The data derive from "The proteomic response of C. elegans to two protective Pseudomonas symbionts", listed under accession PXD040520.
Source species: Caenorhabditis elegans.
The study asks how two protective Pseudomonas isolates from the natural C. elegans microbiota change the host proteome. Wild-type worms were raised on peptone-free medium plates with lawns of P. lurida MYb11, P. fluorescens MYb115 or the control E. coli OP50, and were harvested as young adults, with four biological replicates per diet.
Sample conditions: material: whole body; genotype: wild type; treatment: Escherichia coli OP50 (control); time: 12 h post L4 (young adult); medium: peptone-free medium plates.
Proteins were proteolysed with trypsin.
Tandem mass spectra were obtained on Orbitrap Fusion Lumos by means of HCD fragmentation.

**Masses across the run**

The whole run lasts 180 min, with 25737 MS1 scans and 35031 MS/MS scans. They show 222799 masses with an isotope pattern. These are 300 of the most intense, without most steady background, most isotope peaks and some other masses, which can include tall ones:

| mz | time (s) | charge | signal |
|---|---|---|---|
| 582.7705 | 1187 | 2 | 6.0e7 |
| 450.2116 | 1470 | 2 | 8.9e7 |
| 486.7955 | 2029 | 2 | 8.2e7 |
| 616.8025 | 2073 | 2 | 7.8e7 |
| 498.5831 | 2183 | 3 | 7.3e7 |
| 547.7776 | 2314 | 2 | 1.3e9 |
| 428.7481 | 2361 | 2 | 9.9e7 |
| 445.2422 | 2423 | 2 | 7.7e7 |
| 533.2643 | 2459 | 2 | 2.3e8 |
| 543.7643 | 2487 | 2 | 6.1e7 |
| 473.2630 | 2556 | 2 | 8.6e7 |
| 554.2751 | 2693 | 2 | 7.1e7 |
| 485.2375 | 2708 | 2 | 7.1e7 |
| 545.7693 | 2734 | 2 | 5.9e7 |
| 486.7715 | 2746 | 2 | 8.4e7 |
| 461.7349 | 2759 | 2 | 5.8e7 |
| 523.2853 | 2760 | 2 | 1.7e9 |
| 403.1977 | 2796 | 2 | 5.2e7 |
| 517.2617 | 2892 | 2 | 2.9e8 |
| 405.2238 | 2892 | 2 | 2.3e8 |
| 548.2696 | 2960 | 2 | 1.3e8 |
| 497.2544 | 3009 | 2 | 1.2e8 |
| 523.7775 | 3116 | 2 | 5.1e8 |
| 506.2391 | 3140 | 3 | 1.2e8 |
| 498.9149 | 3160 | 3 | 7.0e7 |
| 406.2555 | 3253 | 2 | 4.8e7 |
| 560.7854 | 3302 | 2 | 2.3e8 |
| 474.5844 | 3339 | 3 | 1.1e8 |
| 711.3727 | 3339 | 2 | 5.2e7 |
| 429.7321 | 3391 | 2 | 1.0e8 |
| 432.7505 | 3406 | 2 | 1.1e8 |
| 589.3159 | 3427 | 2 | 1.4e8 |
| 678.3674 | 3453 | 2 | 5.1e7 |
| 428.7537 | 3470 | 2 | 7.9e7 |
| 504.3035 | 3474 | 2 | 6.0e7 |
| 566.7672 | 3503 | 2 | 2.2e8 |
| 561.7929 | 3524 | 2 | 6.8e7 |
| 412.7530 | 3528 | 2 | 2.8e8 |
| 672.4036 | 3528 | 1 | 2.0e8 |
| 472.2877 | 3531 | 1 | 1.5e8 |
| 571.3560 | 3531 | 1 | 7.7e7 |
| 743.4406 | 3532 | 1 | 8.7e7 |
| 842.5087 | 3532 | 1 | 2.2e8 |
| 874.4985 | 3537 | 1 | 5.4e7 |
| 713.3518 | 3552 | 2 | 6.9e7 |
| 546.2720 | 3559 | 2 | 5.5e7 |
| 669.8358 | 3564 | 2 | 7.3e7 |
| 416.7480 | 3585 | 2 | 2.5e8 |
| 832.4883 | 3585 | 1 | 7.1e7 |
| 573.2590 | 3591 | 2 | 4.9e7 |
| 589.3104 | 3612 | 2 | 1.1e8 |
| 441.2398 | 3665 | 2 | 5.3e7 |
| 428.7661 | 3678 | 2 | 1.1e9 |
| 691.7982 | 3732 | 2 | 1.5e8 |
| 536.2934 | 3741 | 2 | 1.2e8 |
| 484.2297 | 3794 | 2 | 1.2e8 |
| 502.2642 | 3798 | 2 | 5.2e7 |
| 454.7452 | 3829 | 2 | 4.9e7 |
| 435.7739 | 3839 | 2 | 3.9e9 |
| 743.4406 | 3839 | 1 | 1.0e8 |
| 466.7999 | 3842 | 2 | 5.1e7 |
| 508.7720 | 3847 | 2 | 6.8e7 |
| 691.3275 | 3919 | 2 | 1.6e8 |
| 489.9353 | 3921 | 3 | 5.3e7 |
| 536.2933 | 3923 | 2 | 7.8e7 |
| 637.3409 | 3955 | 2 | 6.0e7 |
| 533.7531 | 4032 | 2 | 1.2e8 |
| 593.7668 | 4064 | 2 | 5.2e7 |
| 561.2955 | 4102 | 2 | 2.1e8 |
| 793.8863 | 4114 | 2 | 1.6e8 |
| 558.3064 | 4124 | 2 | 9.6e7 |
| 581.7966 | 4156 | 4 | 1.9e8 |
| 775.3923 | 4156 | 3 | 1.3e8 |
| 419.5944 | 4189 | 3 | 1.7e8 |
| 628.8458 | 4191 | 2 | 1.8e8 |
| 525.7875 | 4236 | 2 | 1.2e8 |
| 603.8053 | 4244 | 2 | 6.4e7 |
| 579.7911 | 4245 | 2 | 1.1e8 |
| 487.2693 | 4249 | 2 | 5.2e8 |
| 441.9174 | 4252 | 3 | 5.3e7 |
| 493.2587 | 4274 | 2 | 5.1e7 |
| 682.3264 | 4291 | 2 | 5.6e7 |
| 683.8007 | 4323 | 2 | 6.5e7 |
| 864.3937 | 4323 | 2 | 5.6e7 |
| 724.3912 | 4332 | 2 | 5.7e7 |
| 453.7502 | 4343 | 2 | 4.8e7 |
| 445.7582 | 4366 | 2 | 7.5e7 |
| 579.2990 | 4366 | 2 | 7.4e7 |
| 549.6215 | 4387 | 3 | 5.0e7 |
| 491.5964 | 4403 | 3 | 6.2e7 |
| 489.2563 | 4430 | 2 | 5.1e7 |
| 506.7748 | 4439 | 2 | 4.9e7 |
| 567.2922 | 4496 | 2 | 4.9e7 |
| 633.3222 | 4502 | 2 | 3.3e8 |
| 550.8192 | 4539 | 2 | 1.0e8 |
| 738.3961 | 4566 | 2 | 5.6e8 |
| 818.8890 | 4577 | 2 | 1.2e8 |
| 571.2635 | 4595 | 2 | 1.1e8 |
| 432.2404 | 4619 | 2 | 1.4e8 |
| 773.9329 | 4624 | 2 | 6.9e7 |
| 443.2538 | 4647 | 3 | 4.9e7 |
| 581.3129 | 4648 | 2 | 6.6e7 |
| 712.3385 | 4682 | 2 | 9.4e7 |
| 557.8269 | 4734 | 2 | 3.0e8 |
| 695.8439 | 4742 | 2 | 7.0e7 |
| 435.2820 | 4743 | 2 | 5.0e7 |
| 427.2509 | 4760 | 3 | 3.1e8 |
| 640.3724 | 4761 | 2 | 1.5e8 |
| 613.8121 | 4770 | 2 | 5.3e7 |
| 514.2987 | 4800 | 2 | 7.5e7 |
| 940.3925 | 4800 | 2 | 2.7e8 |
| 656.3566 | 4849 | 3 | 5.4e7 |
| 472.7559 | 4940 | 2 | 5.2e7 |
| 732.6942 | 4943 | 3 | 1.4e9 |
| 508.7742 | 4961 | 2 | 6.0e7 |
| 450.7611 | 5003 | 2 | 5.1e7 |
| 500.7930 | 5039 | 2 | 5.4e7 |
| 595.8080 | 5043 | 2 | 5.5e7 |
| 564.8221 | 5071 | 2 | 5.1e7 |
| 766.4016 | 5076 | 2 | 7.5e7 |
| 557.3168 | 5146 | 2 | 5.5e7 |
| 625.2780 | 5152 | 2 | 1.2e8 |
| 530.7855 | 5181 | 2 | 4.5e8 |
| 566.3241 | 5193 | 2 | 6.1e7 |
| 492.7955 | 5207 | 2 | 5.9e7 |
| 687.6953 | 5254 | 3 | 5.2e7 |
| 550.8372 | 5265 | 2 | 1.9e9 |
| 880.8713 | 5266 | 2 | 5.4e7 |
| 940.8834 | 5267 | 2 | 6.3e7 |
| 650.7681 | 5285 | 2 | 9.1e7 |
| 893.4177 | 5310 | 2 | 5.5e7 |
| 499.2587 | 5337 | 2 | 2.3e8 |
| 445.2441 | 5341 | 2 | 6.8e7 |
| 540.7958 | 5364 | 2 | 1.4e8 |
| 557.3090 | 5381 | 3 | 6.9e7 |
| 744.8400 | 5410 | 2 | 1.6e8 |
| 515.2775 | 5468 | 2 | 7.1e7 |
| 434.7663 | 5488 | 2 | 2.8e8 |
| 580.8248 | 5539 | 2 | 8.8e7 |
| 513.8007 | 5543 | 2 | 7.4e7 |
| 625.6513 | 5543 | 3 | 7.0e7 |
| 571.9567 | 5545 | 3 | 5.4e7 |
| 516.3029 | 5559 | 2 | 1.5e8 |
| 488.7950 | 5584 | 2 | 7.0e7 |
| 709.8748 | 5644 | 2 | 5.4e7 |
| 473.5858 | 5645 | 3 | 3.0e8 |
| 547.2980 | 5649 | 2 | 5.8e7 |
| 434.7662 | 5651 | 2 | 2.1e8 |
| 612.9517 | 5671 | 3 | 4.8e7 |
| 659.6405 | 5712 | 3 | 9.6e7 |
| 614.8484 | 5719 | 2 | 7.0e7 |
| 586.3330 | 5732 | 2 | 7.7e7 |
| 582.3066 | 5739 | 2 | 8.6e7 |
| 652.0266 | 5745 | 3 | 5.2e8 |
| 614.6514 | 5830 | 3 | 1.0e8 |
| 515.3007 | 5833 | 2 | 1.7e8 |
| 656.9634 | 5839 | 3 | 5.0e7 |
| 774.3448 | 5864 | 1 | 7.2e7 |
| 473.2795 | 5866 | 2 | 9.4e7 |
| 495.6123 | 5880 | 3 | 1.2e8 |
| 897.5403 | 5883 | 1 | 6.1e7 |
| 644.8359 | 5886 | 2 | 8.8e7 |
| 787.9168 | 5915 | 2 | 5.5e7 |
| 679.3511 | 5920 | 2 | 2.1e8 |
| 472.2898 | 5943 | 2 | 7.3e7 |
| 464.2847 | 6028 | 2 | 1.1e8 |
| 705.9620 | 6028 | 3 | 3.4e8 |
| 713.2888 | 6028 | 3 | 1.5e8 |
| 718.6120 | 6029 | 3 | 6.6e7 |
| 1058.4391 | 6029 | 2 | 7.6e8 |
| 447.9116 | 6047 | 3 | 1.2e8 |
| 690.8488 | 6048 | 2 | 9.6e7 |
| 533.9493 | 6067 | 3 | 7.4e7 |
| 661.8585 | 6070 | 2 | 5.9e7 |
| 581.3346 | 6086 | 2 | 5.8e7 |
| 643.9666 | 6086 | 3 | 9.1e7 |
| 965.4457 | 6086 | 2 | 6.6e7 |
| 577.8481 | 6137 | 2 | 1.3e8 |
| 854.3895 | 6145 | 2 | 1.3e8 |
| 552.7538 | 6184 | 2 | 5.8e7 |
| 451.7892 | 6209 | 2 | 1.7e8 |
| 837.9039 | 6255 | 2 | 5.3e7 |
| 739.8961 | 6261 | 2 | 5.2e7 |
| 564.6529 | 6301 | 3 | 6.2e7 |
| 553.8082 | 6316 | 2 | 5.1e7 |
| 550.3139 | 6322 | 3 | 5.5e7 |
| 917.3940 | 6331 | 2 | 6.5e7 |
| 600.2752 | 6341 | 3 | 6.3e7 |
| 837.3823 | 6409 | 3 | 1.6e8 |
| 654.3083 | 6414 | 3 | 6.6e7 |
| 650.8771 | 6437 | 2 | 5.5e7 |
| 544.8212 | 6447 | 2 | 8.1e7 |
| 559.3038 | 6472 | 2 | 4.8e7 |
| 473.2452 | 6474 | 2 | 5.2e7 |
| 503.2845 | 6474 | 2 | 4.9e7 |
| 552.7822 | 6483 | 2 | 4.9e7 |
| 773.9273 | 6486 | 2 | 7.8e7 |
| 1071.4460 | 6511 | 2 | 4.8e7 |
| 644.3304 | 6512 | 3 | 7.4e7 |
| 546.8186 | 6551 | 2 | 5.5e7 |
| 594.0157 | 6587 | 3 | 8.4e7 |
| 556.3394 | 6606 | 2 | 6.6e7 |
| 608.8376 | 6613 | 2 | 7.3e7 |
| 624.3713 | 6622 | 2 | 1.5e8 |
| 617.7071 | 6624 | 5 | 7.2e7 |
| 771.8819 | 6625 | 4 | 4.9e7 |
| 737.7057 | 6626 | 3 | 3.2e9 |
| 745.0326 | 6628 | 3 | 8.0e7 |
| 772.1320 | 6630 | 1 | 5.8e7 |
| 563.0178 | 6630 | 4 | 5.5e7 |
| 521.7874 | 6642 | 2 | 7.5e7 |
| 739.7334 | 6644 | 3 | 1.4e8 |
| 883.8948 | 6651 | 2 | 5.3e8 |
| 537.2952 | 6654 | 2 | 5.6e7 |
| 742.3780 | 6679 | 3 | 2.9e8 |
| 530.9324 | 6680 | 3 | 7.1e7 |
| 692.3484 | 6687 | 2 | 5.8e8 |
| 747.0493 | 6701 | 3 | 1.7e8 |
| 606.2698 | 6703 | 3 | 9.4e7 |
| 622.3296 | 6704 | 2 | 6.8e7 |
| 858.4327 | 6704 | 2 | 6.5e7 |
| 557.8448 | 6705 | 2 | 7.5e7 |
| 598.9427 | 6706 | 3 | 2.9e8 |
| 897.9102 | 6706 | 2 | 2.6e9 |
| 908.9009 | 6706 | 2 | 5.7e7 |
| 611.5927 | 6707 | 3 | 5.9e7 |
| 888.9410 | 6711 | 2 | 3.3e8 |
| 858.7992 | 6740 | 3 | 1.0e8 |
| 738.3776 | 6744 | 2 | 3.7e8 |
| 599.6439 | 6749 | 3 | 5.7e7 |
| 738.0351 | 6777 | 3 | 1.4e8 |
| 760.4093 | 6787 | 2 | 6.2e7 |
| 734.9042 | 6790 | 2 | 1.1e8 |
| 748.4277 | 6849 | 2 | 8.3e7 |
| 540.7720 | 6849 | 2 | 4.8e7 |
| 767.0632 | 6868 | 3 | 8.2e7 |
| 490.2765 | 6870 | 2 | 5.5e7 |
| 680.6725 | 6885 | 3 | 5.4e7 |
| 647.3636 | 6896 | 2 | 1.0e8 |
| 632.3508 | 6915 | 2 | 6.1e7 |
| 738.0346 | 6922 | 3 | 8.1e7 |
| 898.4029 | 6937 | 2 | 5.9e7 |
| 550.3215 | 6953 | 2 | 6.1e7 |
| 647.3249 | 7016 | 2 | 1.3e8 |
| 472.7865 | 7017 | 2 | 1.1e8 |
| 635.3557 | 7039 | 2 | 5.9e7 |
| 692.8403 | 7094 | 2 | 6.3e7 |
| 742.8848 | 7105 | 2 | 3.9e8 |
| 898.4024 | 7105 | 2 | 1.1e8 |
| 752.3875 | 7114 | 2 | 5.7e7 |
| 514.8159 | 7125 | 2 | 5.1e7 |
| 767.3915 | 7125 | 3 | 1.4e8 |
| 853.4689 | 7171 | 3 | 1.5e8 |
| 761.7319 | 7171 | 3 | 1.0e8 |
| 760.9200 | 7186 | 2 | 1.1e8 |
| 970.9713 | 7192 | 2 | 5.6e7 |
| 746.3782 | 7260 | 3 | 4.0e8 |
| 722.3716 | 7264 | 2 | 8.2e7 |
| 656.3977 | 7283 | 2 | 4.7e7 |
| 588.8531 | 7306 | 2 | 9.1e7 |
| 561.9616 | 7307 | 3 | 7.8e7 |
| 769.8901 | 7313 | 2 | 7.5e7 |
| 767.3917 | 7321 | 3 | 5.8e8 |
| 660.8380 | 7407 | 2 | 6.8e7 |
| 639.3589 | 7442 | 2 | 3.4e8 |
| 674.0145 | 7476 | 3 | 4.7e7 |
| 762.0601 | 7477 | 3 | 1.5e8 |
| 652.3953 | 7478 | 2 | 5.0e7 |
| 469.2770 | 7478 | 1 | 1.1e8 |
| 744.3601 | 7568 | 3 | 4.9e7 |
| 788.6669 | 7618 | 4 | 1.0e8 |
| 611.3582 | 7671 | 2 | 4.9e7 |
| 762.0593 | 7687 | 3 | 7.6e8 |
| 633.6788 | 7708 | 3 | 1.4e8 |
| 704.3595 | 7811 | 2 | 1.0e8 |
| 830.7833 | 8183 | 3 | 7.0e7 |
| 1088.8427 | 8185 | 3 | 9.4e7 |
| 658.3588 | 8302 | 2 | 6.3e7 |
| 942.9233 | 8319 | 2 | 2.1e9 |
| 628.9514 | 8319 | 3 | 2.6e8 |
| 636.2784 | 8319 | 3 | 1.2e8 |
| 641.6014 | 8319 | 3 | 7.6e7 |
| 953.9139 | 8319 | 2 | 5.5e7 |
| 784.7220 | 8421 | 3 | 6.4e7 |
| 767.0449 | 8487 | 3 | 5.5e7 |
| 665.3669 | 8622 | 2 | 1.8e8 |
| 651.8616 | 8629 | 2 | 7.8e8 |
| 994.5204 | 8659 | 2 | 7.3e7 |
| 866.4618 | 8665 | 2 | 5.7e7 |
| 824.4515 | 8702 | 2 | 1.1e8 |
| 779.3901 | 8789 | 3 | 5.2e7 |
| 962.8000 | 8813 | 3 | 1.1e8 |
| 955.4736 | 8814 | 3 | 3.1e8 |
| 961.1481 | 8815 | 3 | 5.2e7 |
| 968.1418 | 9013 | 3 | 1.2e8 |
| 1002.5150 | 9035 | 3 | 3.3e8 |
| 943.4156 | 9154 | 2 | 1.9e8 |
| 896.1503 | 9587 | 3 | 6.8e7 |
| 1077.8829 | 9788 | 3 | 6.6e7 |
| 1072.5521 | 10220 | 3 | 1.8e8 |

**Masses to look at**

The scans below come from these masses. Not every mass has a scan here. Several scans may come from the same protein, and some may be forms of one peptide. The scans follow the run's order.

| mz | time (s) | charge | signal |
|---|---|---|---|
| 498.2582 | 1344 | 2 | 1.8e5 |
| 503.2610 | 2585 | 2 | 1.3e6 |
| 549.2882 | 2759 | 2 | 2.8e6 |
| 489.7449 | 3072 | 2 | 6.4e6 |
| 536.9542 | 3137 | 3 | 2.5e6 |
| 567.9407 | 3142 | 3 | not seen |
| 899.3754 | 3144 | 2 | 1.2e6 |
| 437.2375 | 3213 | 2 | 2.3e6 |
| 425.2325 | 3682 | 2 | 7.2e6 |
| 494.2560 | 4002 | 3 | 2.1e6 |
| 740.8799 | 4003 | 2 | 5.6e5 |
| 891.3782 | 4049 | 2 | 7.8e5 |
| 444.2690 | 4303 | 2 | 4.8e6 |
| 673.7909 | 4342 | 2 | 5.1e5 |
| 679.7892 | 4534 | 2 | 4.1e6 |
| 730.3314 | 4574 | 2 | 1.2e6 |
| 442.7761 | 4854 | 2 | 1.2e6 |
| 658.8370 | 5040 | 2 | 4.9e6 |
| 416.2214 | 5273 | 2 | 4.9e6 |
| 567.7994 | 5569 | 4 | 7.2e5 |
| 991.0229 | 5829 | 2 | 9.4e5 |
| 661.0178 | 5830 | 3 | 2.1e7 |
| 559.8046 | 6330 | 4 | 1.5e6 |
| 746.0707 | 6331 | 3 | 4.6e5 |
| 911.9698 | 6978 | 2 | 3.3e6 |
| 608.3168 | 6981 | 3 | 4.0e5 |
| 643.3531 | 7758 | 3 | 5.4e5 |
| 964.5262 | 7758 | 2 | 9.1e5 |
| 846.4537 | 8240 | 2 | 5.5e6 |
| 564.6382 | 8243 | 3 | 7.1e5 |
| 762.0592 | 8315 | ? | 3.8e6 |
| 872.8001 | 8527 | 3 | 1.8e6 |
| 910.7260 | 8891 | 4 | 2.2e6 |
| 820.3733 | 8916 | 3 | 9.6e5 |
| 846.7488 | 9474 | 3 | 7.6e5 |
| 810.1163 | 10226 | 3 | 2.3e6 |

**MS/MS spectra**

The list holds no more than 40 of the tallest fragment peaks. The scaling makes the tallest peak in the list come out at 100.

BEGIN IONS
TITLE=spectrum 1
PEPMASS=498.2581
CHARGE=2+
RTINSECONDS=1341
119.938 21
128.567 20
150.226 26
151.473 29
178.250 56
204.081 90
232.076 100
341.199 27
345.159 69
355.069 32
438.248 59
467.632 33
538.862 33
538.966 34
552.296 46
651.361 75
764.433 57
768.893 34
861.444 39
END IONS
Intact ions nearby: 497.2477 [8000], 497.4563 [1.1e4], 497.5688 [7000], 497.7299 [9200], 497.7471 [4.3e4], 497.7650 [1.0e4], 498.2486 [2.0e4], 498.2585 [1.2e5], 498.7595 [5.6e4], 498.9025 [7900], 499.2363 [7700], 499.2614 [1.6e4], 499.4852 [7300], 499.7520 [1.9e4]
Suggested sequence: C(+57.02)AIVNPHGK, 99%
Peak identities: 232.076 b2+; 204.081 a2+; 651.361 y6+; 345.159 b3+; 438.248 y4+; 764.433 y7+; 552.296 y5+; 341.199 y3+

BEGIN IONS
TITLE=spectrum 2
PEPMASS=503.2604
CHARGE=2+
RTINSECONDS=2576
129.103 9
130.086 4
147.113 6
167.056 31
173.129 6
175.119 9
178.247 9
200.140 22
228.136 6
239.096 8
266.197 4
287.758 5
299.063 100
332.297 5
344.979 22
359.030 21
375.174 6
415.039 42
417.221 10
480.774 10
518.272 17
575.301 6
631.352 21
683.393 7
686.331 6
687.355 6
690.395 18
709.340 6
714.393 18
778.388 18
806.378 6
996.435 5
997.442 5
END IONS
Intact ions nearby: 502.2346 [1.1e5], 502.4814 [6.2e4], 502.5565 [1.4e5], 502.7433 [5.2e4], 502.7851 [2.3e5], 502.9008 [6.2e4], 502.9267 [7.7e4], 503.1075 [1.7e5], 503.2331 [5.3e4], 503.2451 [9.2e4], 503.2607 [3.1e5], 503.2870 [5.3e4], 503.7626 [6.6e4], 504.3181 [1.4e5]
Suggested sequence: NIM(+15.99)ITGANR, 99%
Peak identities: 200.140 a2+; 631.352 y6+; 714.393 y7-CH4SO+; 778.388 y7+; 518.272 y5+; 417.221 y4+; 175.119 y1+; 375.174 b3+; 228.136 b2+

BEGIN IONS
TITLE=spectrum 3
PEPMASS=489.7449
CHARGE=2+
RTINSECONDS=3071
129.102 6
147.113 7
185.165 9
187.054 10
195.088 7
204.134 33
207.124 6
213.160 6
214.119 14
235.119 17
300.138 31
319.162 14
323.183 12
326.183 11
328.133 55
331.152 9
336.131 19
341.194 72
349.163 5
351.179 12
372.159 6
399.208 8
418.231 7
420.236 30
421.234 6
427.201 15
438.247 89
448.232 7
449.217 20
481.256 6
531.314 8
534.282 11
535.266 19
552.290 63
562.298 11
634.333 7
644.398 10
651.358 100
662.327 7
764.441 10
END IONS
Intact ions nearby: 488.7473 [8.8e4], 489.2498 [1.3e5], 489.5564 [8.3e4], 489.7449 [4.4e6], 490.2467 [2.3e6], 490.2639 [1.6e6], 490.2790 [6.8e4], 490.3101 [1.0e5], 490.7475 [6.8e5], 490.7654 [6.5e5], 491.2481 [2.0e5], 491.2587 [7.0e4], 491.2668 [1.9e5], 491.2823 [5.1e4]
Relative to scan 1, the neutral mass is about 17.03 Da lighter. Shared peaks include scan 1's y3+, y4+, y5+, y6+ and y7+. Moved by the same mass: scan 1's b3+ to 328.133.
Suggested sequence: C(+39.99)AIVNPHGK, 75%
Peak identities: 651.358 y6+; 438.247 y4+; 341.194 y3+; 552.290 y5+; 328.133 b3+; 204.134 y2+; 300.138 a3+; 420.236 y4-H2O+; 535.266 y5-NH3+; 235.119 PH internal; 427.201 b4+; 214.119 VN internal; 323.183 y3-H2O+; 326.183 y6++; 187.054 a2+; 764.441 y7+; 185.165 IV-CO internal; 399.208 a4+; 448.232 VNPH internal; 195.088 HG internal; 634.333 y6-NH3+; 147.113 y1+; 129.102 y1-H2O+; 213.160 IV internal; 207.124 PH-CO internal; 349.163 NPH internal

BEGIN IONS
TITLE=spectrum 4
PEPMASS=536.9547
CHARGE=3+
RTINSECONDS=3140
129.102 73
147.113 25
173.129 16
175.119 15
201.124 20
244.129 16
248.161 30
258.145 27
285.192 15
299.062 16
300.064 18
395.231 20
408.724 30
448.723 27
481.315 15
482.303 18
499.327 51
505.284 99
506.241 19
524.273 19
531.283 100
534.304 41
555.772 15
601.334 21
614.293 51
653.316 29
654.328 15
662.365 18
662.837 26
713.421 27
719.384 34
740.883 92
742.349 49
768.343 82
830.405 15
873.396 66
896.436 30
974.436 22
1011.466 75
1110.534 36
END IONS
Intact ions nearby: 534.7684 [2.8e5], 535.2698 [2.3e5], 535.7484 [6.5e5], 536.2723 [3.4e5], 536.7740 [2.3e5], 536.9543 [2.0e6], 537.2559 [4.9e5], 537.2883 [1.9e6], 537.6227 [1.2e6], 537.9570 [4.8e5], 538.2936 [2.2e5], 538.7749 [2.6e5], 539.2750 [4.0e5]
Suggested sequence: KGVTIVDKDEEFTK, 99%
Peak identities: 531.283 precursor-NH3+++; 740.883 y13++; 768.343 y6+; 1011.466 y8+; 129.102 y1-H2O+; 499.327 b5+; 1110.534 y9+; 896.436 y7+; 248.161 y2+; 653.316 y5+; 258.145 GVT internal; 448.723 y7++; 713.421 b7+; 662.837 y11++; 147.113 y1+; 201.124 VT internal; 395.231 y3+; 506.241 y8++; 524.273 y4+; 482.303 b5-NH3+; 244.129 DK internal; 173.129 VT-CO internal; 555.772 y9++; 481.315 b5-H2O+; 654.328 y11-NH3++; 285.192 b3+

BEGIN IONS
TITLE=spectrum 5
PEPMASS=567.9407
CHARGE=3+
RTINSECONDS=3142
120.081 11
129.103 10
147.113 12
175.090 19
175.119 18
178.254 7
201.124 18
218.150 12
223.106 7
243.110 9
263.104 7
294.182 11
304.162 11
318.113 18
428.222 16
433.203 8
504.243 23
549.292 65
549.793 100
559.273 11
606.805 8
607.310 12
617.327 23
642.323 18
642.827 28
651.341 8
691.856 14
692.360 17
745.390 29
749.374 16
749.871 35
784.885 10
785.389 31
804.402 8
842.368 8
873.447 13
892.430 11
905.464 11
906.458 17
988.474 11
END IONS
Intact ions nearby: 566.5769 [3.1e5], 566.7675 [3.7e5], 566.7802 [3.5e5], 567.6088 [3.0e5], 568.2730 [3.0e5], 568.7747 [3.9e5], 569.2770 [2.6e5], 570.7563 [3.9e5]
Suggested sequence: MADVADPEVESRPQR at M+2, 99%
Peak identities: 549.793 y9++ M+1; 549.292 y9++; 749.871 y13++ M+1; 785.389 y14++ M+1; 642.827 y11++ M+1; 175.090 a2+; 318.113 b3+; 642.323 y11++; 175.119 y1+; 692.360 y12++ M+1; 749.374 y13++; 691.856 y12++; 607.310 y10++ M+1; 784.885 y14++; 606.805 y10++

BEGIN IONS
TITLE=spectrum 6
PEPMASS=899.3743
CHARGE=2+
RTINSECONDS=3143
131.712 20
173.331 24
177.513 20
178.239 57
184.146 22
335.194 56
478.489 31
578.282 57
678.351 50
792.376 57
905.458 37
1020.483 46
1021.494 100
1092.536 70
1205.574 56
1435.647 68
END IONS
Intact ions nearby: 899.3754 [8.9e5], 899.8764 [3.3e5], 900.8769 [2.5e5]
Suggested sequence: TDM(+15.99)GGDNADLDVNESTK, 90%
Peak identities: 792.376 y7+; 578.282 y5+; 1205.574 y11+; 335.194 y3+; 1020.483 y9+; 905.458 y8+

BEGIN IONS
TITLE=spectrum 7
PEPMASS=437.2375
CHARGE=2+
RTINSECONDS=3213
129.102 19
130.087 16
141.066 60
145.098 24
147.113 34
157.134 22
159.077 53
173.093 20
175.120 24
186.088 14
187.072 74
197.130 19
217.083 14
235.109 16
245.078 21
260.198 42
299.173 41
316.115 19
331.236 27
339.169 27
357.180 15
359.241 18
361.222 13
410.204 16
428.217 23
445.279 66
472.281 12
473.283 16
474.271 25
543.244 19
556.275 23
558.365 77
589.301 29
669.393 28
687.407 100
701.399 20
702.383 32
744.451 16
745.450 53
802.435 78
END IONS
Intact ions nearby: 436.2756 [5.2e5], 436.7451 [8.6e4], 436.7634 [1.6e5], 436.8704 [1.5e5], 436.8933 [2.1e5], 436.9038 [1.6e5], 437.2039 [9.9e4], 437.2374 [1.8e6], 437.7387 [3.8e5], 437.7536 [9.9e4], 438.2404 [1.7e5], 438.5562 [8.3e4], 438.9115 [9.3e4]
Suggested sequence: ADELNALK, 99%
Peak identities: 687.407 y6+; 802.435 y7+; 558.365 y5+; 187.072 b2+; 445.279 y4+; 159.077 a2+; 260.198 y2+; 299.173 LNA internal; 147.113 y1+; 669.393 y6-H2O+; 331.236 y3+; 339.169 ELN-H2O internal; 428.217 ELNA internal; 245.078 DE internal; 129.102 y1-H2O+; 316.115 b3+; 543.244 b5+; 130.087 y1-NH3+; 357.180 ELN internal; 217.083 DE-CO internal; 186.088 NA internal

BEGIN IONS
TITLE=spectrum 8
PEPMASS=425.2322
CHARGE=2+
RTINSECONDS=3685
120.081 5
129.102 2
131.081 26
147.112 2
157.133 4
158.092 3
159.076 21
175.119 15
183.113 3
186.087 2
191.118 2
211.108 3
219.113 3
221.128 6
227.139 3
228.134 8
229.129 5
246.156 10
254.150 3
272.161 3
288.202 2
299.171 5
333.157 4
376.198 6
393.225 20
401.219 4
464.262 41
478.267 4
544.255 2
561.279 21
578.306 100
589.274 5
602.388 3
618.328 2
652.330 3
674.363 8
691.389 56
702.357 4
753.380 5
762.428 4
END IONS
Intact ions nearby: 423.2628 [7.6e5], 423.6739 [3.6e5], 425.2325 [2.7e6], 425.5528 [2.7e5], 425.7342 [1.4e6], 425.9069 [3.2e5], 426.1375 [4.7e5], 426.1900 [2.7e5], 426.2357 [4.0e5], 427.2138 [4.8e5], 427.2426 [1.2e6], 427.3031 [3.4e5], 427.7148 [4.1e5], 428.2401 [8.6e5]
Suggested sequence: SALNAFAR, 99%
Peak identities: 578.306 y5+; 691.389 y6+; 464.262 y4+; 131.081 a2+; 159.076 b2+; 561.279 y5-NH3+; 393.225 y3+; 175.119 y1+; 246.156 y2+; 674.363 y6-NH3+; 228.134 LN internal; 376.198 y3-NH3+; 120.081 imm. F; 299.171 ALN internal; 229.129 y2-NH3+; 333.157 NAF internal; 762.428 y7+; 272.161 b3+; 219.113 AF internal; 254.150 b3-H2O+; 158.092 y1-NH3+; 191.118 AF-CO internal; 186.087 NA internal

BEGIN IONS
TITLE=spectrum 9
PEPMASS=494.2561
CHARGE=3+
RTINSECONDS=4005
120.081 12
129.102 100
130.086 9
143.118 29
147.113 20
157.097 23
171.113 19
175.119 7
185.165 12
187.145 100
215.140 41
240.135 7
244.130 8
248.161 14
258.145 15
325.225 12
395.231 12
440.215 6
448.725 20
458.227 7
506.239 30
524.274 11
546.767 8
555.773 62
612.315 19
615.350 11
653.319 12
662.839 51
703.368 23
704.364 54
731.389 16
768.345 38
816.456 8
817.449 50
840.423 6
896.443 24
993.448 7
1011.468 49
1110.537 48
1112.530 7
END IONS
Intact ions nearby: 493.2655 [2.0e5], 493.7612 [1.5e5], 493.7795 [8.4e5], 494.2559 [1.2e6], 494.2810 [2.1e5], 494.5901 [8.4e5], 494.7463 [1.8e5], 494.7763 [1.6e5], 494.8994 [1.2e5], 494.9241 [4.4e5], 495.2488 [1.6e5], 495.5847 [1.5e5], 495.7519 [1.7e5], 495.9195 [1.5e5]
Against scan 4, this peptide measures about 128.10 Da lighter. Shared peaks include scan 4's y6+, y7+, y7++, y8+, y8++, y9+, y9++ and y11++. Moved by the same mass: scan 4's b3+ to 157.097 (b2+ here).
Suggested sequence: GVTIVDKDEEFTK, 99%
Peak identities: 187.145 TI-CO internal; 129.102 a2+; 555.773 y9++; 662.839 y11++; 1011.468 y8+; 1110.537 y9+; 215.140 TI internal; 768.345 y6+; 506.239 y8++; 896.443 y7+; 703.368 y12-H2O++; 157.097 b2+; 147.113 y1+; 448.725 y7++; 612.315 y10++; 258.145 b3+; 248.161 y2+; 653.319 y5+; 120.081 imm. F; 395.231 y3+; 524.274 y4+; 130.086 y1-NH3+; 244.130 DK internal; 546.767 y9-H2O++; 458.227 VDKD internal; 240.135 b3-H2O+; 993.448 y8-H2O+; 440.215 y7-NH3++

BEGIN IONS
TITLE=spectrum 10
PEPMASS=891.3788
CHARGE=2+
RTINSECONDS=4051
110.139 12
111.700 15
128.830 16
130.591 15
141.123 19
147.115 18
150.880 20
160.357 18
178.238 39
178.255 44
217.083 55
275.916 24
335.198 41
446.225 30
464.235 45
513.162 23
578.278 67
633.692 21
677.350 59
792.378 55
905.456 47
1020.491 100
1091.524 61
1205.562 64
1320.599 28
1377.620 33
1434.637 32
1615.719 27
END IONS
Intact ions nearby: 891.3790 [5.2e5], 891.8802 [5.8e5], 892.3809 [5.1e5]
Against scan 6, the neutral mass is about 15.99 Da lighter. Recurring here: that scan's y3+, y5+, y7+, y8+, y9+ and y11+.
Suggested sequence: TDMGGDNADLDVNESTK, 99%
Peak identities: 1020.491 y9+; 578.278 y5+; 1205.562 y11+; 1091.524 y10+; 677.350 y6+; 217.083 b2+; 792.378 y7+; 905.456 y8+; 464.235 y4+; 335.198 y3+; 1377.620 y13+; 1434.637 y14+; 446.225 y4-H2O+; 1320.599 y12+; 147.115 y1+

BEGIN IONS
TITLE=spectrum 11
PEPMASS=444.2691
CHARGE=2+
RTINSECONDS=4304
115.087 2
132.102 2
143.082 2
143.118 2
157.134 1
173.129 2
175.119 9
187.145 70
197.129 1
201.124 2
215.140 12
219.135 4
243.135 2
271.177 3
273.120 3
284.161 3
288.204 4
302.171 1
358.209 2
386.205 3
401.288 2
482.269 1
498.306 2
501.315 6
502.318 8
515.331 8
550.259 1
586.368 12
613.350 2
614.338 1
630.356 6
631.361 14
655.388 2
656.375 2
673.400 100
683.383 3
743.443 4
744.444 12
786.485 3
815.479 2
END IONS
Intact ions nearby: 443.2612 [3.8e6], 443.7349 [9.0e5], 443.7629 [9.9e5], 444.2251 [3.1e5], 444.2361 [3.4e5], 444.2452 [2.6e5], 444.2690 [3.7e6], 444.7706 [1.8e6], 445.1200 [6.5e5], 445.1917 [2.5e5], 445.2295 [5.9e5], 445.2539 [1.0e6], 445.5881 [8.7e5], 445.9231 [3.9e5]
Suggested sequence: TLSANILR, 99%
Peak identities: 673.400 y6+; 187.145 a2+; 215.140 b2+; 586.368 y5+; 175.119 y1+; 515.331 y4+; 288.204 y2+; 273.120 SAN internal; 386.205 LSAN internal; 271.177 y2-NH3+; 786.485 y7+; 284.161 b3-H2O+; 401.288 y3+; 656.375 y6-NH3+; 201.124 LS internal; 655.388 y6-H2O+; 173.129 LS-CO internal; 498.306 y4-NH3+; 197.129 b2-H2O+; 302.171 b3+

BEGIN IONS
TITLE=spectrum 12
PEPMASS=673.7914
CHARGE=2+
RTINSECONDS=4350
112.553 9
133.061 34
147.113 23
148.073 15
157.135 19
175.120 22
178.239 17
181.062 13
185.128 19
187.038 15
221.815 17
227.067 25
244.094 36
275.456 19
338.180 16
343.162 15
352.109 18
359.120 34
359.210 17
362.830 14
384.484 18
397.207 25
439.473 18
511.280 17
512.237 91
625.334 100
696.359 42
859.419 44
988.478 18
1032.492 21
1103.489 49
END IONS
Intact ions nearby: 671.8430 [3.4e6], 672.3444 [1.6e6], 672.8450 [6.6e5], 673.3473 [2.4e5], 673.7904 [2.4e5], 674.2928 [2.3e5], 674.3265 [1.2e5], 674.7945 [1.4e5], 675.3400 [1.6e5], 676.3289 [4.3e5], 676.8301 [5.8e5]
Suggested sequence: DQDEYAIN(+0.98)SYK, 99%
Peak identities: 512.237 y4+; 1103.489 y9+; 859.419 y7+; 696.359 y6+; 244.094 b2+; 359.120 b3+; 397.207 y3+; 227.067 b2-NH3+; 147.113 y1+; 157.135 AI-CO internal; 185.128 AI internal

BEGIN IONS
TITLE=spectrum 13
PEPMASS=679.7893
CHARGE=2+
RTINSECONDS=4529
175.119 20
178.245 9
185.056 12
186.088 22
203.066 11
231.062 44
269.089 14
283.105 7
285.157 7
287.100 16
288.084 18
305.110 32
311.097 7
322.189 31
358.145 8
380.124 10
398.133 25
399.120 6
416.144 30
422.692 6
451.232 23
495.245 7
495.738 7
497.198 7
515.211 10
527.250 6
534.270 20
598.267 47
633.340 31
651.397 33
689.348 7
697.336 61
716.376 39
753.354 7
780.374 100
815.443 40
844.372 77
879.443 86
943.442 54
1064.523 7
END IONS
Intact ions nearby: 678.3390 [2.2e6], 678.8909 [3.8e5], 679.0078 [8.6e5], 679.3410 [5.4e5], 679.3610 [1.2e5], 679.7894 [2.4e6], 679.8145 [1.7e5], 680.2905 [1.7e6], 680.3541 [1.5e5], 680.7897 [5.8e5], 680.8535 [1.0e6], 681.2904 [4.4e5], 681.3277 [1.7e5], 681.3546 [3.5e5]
Suggested sequence: DDGQVM(+15.99)VM(+15.99)EFR, 99%
Peak identities: 780.374 y6-CH4SO+; 879.443 y7-CH4SO+; 844.372 y6+; 697.336 y5+; 943.442 y7+; 598.267 y4+; 231.062 b2+; 633.340 y5-CH4SO+; 322.189 y2+; 416.144 b4+; 398.133 b4-H2O+; 451.232 y3+; 186.088 GQ internal; 175.119 y1+; 534.270 y4-CH4SO+; 288.084 b3+; 203.066 a2+; 515.211 b5+; 497.198 b5-H2O+; 285.157 GQV internal; 1064.523 y9-CH4SO+; 527.250 y8-H2O++; 399.120 b4-NH3+; 422.692 y6++

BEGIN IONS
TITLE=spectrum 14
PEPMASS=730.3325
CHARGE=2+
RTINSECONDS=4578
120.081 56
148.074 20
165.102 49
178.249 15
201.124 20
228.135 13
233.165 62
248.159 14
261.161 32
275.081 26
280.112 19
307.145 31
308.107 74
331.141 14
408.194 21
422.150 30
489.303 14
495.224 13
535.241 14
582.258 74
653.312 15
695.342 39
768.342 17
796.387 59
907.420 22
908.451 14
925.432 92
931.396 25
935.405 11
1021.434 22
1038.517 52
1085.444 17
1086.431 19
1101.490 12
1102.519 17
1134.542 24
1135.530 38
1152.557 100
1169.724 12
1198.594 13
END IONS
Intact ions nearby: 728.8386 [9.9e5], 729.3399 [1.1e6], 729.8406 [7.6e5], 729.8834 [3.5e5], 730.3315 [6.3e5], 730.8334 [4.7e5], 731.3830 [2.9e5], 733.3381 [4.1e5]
Suggested sequence: FC(+57.02)NLETISSTC(+57.02)K, 99%
Peak identities: 1152.557 y10+; 925.432 y8+; 582.258 y5+; 308.107 b2+; 796.387 y7+; 120.081 imm. F; 1038.517 y9+; 695.342 y6+; 307.145 y2+; 422.150 b3+; 275.081 C(+57.02)N internal; 1134.542 y10-H2O+; 907.420 y8-H2O+; 408.194 y3+; 201.124 IS internal; 280.112 a2+; 535.241 b4+; 495.224 y4+; 228.135 NL internal

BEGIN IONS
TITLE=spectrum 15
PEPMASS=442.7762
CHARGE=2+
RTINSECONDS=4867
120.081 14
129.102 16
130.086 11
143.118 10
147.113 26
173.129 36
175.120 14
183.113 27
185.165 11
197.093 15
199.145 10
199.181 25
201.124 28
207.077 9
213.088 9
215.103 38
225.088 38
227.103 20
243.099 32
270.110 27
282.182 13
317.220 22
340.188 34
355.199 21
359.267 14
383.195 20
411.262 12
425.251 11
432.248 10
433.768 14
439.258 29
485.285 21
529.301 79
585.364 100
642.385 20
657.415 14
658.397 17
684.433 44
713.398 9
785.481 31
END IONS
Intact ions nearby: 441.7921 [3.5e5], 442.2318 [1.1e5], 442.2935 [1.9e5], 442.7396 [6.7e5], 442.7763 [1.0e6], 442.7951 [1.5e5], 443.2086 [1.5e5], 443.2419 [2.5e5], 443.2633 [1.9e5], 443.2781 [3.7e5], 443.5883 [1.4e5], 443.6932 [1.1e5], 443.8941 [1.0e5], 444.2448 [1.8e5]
Suggested sequence: VTVPELVK, 99%
Peak identities: 585.364 y5+; 684.433 y6+; 173.129 a2+; 340.188 PEL internal; 785.481 y7+; 439.258 VPEL internal; 201.124 b2+; 183.113 b2-H2O+; 147.113 y1+; 129.102 y1-H2O+; 359.267 y3+; 433.768 precursor-H2O++; 282.182 b3-H2O+; 130.086 y1-NH3+

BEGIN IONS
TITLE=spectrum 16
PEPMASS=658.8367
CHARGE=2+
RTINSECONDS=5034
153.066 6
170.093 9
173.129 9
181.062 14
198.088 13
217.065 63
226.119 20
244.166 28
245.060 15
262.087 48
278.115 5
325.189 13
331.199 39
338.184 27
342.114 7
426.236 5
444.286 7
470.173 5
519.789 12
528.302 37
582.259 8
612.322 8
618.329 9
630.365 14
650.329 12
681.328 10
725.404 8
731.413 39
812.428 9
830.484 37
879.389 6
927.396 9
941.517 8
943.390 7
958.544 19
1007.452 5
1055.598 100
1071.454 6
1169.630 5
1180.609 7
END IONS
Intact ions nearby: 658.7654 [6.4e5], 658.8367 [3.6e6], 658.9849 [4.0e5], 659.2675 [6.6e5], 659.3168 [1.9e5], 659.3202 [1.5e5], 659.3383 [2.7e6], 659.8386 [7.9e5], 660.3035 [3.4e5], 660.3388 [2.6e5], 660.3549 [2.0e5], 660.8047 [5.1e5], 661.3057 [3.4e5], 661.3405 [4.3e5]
Suggested sequence: M(+15.99)NPQVTWISPK, 99%
Peak identities: 1055.598 y9+; 262.087 b2+; 331.199 y3+; 731.413 y6+; 528.302 y9++; 830.484 y7+; 244.166 y2+; 226.119 PQ internal; 958.544 y8+; 245.060 b2-NH3+; 630.365 y5+; 198.088 b2-CH4SO+; 325.189 PQV internal; 650.329 precursor-NH3++; 519.789 y9-NH3++; 612.322 PQVTW internal; 725.404 PQVTWI internal; 941.517 y8-NH3+; 342.114 b3-NH3+; 444.286 y4+; 426.236 PQVT internal; 470.173 b4-NH3+; 1169.630 y10+

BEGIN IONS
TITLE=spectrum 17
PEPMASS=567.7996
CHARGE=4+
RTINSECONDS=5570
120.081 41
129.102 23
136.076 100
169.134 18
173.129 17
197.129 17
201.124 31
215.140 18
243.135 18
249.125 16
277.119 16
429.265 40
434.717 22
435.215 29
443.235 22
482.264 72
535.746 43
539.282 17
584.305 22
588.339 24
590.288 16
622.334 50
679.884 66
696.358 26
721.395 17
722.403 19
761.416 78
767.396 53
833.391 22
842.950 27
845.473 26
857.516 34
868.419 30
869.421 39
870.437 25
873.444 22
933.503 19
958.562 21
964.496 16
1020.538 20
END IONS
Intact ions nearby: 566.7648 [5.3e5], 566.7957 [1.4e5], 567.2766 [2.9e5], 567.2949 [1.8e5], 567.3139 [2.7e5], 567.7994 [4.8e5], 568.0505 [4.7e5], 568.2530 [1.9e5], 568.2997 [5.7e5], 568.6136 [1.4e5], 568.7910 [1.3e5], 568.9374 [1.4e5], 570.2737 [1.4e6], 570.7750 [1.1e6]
Suggested sequence: LEAGNVYYSALEIKEPTKDK, 90%
Peak identities: 136.076 imm. Y; 761.416 y13++; 679.884 y12++; 767.396 b14-H2O++; 842.950 y14++; 845.473 y7+; 588.339 y5+; 129.102 y1-H2O+; 584.305 b6+; 958.562 y8+; 243.135 b2+; 215.140 a2+

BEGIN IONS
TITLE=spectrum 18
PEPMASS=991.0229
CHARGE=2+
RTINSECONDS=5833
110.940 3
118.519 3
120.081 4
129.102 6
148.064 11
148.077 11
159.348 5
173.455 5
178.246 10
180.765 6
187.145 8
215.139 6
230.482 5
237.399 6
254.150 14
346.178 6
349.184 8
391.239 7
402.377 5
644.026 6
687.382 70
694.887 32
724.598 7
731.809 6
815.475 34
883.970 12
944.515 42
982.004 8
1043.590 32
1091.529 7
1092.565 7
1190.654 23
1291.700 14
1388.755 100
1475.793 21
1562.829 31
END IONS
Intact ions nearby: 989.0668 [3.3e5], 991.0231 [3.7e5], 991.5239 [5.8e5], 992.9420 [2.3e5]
Suggested sequence: LTGFSSPTFVEKPQISSR, 99%
Peak identities: 1388.755 y12+; 687.382 y6+; 944.515 y8+; 815.475 y7+; 694.887 y12++; 1043.590 y9+; 1562.829 y14+; 1190.654 y10+; 1475.793 y13+; 1291.700 y11+; 254.150 b3-H2O+; 883.970 y16++; 982.004 precursor-H2O++; 349.184 y3+; 187.145 a2+; 346.178 PTF internal; 215.139 b2+; 120.081 imm. F

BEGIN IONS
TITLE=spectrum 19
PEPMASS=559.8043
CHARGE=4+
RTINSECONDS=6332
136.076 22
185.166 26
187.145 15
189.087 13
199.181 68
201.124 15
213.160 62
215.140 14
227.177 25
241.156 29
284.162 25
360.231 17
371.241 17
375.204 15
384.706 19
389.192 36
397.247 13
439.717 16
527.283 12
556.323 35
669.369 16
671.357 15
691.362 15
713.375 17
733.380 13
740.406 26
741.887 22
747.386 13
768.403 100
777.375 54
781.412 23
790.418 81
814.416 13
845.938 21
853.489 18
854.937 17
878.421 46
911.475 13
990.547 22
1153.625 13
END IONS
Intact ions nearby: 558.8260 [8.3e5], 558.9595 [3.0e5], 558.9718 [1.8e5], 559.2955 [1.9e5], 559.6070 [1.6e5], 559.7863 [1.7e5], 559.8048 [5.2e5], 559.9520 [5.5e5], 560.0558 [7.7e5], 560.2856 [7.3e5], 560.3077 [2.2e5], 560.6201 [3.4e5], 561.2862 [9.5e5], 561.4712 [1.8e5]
Suggested sequence: LISTIEPTEVYHLAAQSHVK, 99%
Peak identities: 790.418 y14++; 199.181 a2+; 740.406 y7+; 227.177 b2+; 781.412 y14-H2O++; 990.547 y9+; 741.887 y13++; 136.076 imm. Y; 845.938 y15-H2O++; 853.489 y8+; 854.937 y15++; 669.369 y6+; 691.362 y12++; 201.124 IS internal; 187.145 TI-CO internal; 215.140 TI internal; 733.380 y13-NH3++; 189.087 ST internal; 911.475 y16++; 1153.625 y10+; 397.247 b4-H2O+; 527.283 y14+++

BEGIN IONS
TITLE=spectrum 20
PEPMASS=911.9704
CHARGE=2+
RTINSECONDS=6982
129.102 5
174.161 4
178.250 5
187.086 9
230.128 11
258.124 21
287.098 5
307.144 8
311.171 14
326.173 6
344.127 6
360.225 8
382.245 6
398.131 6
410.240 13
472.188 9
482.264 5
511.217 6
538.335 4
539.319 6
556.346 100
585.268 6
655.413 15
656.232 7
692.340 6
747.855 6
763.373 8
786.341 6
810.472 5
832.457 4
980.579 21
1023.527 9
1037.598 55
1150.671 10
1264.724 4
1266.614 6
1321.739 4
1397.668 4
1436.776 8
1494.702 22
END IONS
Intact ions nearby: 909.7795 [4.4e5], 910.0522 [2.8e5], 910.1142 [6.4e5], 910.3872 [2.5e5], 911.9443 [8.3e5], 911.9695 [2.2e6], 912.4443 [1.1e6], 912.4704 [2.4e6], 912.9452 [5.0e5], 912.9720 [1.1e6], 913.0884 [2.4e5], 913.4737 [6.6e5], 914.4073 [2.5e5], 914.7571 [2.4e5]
Suggested sequence: AWEN(+0.98)GNIGPEVVPVNVK, 98%
Peak identities: 556.346 y5+; 1037.598 y10+; 258.124 b2+; 980.579 y9+; 655.413 y6+; 311.171 PVN internal; 410.240 VPVN internal; 230.128 a2+; 1150.671 y11+; 360.225 y3+; 1436.776 y14+; 656.232 b6-NH3+; 786.341 b7+; 326.173 PEV internal; 539.319 y5-NH3+; 287.098 N(+0.98)GN internal; 129.102 y1-H2O+; 1321.739 y13+; 1264.724 y12+

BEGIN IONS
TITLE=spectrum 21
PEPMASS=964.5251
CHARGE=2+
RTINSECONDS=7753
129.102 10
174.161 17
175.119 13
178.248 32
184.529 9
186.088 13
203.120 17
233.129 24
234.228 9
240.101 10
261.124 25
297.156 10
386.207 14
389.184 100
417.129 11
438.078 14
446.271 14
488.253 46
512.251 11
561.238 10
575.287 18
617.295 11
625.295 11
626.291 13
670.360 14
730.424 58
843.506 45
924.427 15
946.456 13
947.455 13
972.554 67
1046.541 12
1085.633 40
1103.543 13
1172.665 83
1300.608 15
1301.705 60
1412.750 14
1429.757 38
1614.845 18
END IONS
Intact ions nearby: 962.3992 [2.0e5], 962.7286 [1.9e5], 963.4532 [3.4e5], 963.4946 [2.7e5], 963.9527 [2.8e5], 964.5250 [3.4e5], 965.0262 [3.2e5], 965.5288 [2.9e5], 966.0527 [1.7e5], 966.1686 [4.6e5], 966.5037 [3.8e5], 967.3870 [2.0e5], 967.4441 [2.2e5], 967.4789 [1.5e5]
Suggested sequence: ISLGQQESIELGNLSALR, 99%
Peak identities: 1172.665 y11+; 972.554 y9+; 1301.705 y12+; 730.424 y7+; 843.506 y8+; 1085.633 y10+; 1429.757 y13+; 1614.845 y15+; 386.207 SLGQ internal; 446.271 y4+; 1412.750 y13-NH3+; 186.088 GQ internal; 175.119 y1+

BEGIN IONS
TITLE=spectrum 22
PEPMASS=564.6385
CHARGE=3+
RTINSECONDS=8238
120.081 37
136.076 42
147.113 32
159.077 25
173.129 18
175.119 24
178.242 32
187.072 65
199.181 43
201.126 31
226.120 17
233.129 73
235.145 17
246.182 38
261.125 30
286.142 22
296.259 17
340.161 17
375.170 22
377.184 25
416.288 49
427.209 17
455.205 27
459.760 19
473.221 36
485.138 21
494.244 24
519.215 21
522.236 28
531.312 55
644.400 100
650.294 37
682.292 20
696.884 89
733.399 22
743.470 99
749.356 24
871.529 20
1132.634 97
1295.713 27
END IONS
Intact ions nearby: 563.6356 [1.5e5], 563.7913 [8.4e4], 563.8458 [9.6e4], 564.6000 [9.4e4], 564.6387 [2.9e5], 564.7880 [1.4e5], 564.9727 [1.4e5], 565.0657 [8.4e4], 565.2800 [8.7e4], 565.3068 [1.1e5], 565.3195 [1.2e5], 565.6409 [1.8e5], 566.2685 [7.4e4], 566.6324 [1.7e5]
Suggested sequence: GEIPYGGFQVIDGIVK, 99%
Peak identities: 644.400 y6+; 743.470 y7+; 1132.634 y11+; 696.884 y13++; 233.129 PY-CO internal; 187.072 b2+; 531.312 y5+; 416.288 y4+; 136.076 imm. Y; 246.182 y2+; 120.081 imm. F; 650.294 PYGGFQ internal; 147.113 y1+; 261.125 PY internal; 522.236 PYGGF internal; 1295.713 y12+; 159.077 a2+; 286.142 IDG internal; 375.170 PYGG internal; 871.529 y8+

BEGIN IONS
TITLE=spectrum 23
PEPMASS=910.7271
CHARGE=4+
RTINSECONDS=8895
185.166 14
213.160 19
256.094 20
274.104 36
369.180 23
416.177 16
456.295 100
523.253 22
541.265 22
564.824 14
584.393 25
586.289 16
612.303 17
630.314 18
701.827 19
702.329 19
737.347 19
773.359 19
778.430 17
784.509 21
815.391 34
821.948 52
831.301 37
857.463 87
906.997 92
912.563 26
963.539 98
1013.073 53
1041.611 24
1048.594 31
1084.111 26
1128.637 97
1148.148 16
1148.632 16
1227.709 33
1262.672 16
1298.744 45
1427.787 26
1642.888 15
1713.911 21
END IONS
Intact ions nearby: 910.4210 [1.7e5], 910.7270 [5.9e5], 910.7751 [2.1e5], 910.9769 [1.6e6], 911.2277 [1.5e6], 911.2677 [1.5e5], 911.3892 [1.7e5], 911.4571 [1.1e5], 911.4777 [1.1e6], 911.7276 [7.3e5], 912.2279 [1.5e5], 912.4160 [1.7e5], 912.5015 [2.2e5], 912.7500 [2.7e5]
Suggested sequence: DGTITAANASTLNDGAAAVIVASQEAVSEQSLKPLAR, 99%
Peak identities: 456.295 y4+; 963.539 y18++; 1128.637 y10+; 906.997 y17++; 857.463 y16++; 1013.073 y19++; 821.948 y15++; 1298.744 y12+; 274.104 b3+; 815.391 b9+; 1227.709 y11+; 1048.594 y20++; 912.563 y8+; 1084.111 y21++; 1427.787 y13+; 584.393 y5+; 1041.611 y9+; 369.180 b4-H2O+; 541.265 b6-H2O+; 784.509 y7+; 1713.911 y16+; 256.094 b3-H2O+; 213.160 VI internal; 630.314 b7+; 612.303 b7-H2O+; 778.430 y14++; 416.177 ASQE internal; 1148.148 y23++; 1262.672 y25++; 1642.888 y15+; 564.824 y10++; 185.166 VI-CO internal

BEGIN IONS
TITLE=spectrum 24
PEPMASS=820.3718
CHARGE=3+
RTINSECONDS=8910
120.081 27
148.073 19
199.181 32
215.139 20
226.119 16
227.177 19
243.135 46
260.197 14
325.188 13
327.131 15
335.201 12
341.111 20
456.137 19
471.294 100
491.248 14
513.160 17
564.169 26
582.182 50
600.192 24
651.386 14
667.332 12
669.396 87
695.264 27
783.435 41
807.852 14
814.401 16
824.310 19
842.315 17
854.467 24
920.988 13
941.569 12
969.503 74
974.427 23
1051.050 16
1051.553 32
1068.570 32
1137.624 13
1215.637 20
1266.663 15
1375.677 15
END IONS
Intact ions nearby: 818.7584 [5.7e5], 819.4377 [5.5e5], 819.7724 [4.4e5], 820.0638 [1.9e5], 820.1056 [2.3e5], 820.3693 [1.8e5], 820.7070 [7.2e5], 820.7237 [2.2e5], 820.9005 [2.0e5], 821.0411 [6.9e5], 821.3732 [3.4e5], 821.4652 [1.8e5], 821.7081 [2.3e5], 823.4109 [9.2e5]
Suggested sequence: (-17.03)-QNDDGSLELEC(+57.02)FVDANPTPQVK, 99%
Peak identities: 471.294 y4+; 669.396 y6+; 969.503 y9+; 582.182 b6-H2O+; 243.135 LE internal; 783.435 y7+; 1068.570 y10+; 1051.553 y10-NH3+; 120.081 imm. F; 695.264 b7-H2O+; 854.467 y8+; 600.192 b6+; 1215.637 y11+; 341.111 b3+; 215.139 LE-CO internal; 456.137 b4+; 824.310 b8-H2O+; 513.160 b5+; 842.315 b8+; 226.119 PQ internal; 1375.677 y12+; 651.386 y6-H2O+; 325.188 PQV internal; 335.201 y6++

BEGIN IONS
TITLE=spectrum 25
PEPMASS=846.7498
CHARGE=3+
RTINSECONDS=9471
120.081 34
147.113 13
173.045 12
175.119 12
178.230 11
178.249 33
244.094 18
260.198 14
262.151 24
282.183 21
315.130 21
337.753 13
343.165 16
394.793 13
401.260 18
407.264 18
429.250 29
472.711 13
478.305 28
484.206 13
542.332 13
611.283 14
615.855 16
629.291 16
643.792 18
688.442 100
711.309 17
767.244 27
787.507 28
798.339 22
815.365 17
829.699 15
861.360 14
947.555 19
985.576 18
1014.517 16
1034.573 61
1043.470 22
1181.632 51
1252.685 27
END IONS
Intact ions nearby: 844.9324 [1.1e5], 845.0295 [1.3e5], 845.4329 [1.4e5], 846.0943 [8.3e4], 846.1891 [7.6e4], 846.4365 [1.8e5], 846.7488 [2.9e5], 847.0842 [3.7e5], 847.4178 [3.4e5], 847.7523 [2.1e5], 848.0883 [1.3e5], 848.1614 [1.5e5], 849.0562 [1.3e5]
Suggested sequence: QSDVAQWEVNEAFSC(+57.02)VPLAFIK, 99%
Peak identities: 688.442 y6+; 1034.573 y9+; 1181.632 y10+; 120.081 imm. F; 429.250 PLAF internal; 478.305 y4+; 787.507 y7+; 1252.685 y11+; 798.339 b7-NH3+; 1043.470 b9+; 282.183 PLA internal; 315.130 NEA internal; 947.555 y8+; 244.094 NE internal; 407.264 y3+; 815.365 b7+; 629.291 b6+; 611.283 b6-H2O+; 260.198 y2+; 484.206 b5-NH3+; 542.332 PLAFI internal; 147.113 y1+

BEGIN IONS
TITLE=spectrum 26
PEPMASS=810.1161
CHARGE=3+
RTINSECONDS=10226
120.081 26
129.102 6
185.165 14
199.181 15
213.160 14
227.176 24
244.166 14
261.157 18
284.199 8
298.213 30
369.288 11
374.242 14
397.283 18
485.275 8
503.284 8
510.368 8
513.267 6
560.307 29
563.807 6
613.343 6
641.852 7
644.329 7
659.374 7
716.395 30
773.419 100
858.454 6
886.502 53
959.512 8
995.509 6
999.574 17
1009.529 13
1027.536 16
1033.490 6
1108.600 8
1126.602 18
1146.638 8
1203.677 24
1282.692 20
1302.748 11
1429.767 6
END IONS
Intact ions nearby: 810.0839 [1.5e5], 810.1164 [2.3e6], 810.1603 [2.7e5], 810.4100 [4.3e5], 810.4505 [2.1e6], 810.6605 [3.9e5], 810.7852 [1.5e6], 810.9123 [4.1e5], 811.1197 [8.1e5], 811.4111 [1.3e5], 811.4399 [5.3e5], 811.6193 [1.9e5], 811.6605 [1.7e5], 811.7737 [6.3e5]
Suggested sequence: ILAVIGDEDTVVGFLLGGVGELNK, 99%
Peak identities: 773.419 y8+; 886.502 y9+; 716.395 y7+; 298.213 b3+; 560.307 y5+; 120.081 imm. F; 227.176 b2+; 1203.677 y12+; 1282.692 b13+; 397.283 b4+; 261.157 y2+; 1126.602 b11+; 1027.536 b10+; 199.181 a2+; 185.165 VI-CO internal; 374.242 y3+; 213.160 VI internal; 1009.529 b10-H2O+; 369.288 a4+; 1302.748 y13+; 510.368 b5+; 485.275 y4-H2O+; 1108.600 b11-H2O+; 503.284 y4+; 284.199 LAV internal; 659.374 y6+; 129.102 y1-H2O+; 1429.767 b14+

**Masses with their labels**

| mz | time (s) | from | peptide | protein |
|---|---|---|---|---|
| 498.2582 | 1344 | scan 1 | C(+57.02)AIVNPHGK | dim-1 |
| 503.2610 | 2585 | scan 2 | NIM(+15.99)ITGANR | C30G12.2 |
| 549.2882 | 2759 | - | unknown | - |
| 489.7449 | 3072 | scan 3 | C(+39.99)AIVNPHGK (uncertain) | dim-1, if the peptide is right |
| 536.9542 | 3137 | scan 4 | KGVTIVDKDEEFTK | kat-1 |
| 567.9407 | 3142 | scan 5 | MADVADPEVESRPQR at M+2 | C30G12.2 |
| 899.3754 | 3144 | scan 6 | TDM(+15.99)GGDNADLDVNESTK | C30G12.2 |
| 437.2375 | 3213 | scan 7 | ADELNALK | C30G12.2 |
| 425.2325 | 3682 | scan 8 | SALNAFAR | C30G12.2 |
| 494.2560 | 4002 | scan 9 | GVTIVDKDEEFTK | kat-1 |
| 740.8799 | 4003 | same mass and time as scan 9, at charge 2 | GVTIVDKDEEFTK | kat-1 |
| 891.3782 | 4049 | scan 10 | TDMGGDNADLDVNESTK | C30G12.2 |
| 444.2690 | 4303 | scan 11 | TLSANILR | C30G12.2 |
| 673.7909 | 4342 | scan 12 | DQDEYAIN(+0.98)SYK | kat-1 |
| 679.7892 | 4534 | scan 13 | DDGQVM(+15.99)VM(+15.99)EFR | dim-1 |
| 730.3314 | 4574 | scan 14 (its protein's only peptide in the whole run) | FC(+57.02)NLETISSTC(+57.02)K | C50F2.4 (rests on one peptide) |
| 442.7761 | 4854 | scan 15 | VTVPELVK | bre-1 |
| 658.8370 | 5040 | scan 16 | M(+15.99)NPQVTWISPK | dim-1 |
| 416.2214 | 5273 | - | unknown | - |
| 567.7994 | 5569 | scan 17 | LEAGNVYYSALEIKEPTKDK | dim-1 |
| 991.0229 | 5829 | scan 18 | LTGFSSPTFVEKPQISSR | dim-1 |
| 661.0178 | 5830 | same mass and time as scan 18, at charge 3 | LTGFSSPTFVEKPQISSR | dim-1 |
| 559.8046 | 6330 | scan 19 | LISTIEPTEVYHLAAQSHVK | bre-1 |
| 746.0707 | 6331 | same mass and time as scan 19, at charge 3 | LISTIEPTEVYHLAAQSHVK | bre-1 |
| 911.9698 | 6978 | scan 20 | AWEN(+0.98)GNIGPEVVPVNVK | kat-1 |
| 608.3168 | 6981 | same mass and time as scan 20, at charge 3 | AWEN(+0.98)GNIGPEVVPVNVK | kat-1 |
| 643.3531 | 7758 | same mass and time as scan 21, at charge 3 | ISLGQQESIELGNLSALR | bre-1 |
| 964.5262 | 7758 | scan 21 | ISLGQQESIELGNLSALR | bre-1 |
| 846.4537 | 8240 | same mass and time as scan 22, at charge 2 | GEIPYGGFQVIDGIVK | kat-1 |
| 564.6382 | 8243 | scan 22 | GEIPYGGFQVIDGIVK | kat-1 |
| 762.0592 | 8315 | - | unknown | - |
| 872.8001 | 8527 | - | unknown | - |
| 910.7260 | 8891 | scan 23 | DGTITAANASTLNDGAAAVIVASQEAVSEQSLKPLAR | kat-1 |
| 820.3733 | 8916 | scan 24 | (-17.03)-QNDDGSLELEC(+57.02)FVDANPTPQVK | dim-1 |
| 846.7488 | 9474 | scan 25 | QSDVAQWEVNEAFSC(+57.02)VPLAFIK | kat-1 |
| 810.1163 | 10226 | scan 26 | ILAVIGDEDTVVGFLLGGVGELNK | vha-9 |

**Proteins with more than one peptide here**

- Scans 1, 13, 16, 17, 18 and 24: 6 peptides of Disorganized muscle protein 1 (dim-1, Q18066). These scans cover residues 333-354, 399-407, 416-444, 479-498 and 559-569 of its 640 residues. Scan 3 may belong here too.
- Scans 2, 5, 6, 7, 8, 10 and 11: 6 peptides of DeHydrogenases, Short chain (C30G12.2, Q09486). These scans cover residues 12-26, 30-38, 67-74, 203-210 and 233-257 of its 276 residues.
- Scans 4, 9, 12, 20, 22, 23 and 25: 7 peptides of Acetyl-CoA acetyltransferase homolog, mitochondrial (kat-1, Q22100). These scans cover residues 148-163, 192-202, 207-223, 226-239, 255-291 and 324-345 of its 407 residues.
- Scans 15, 19 and 21: 3 peptides of GDP-mannose 4,6 dehydratase 1 (bre-1, Q18801). These scans cover residues 124-143, 258-275 and 376-383 of its 399 residues.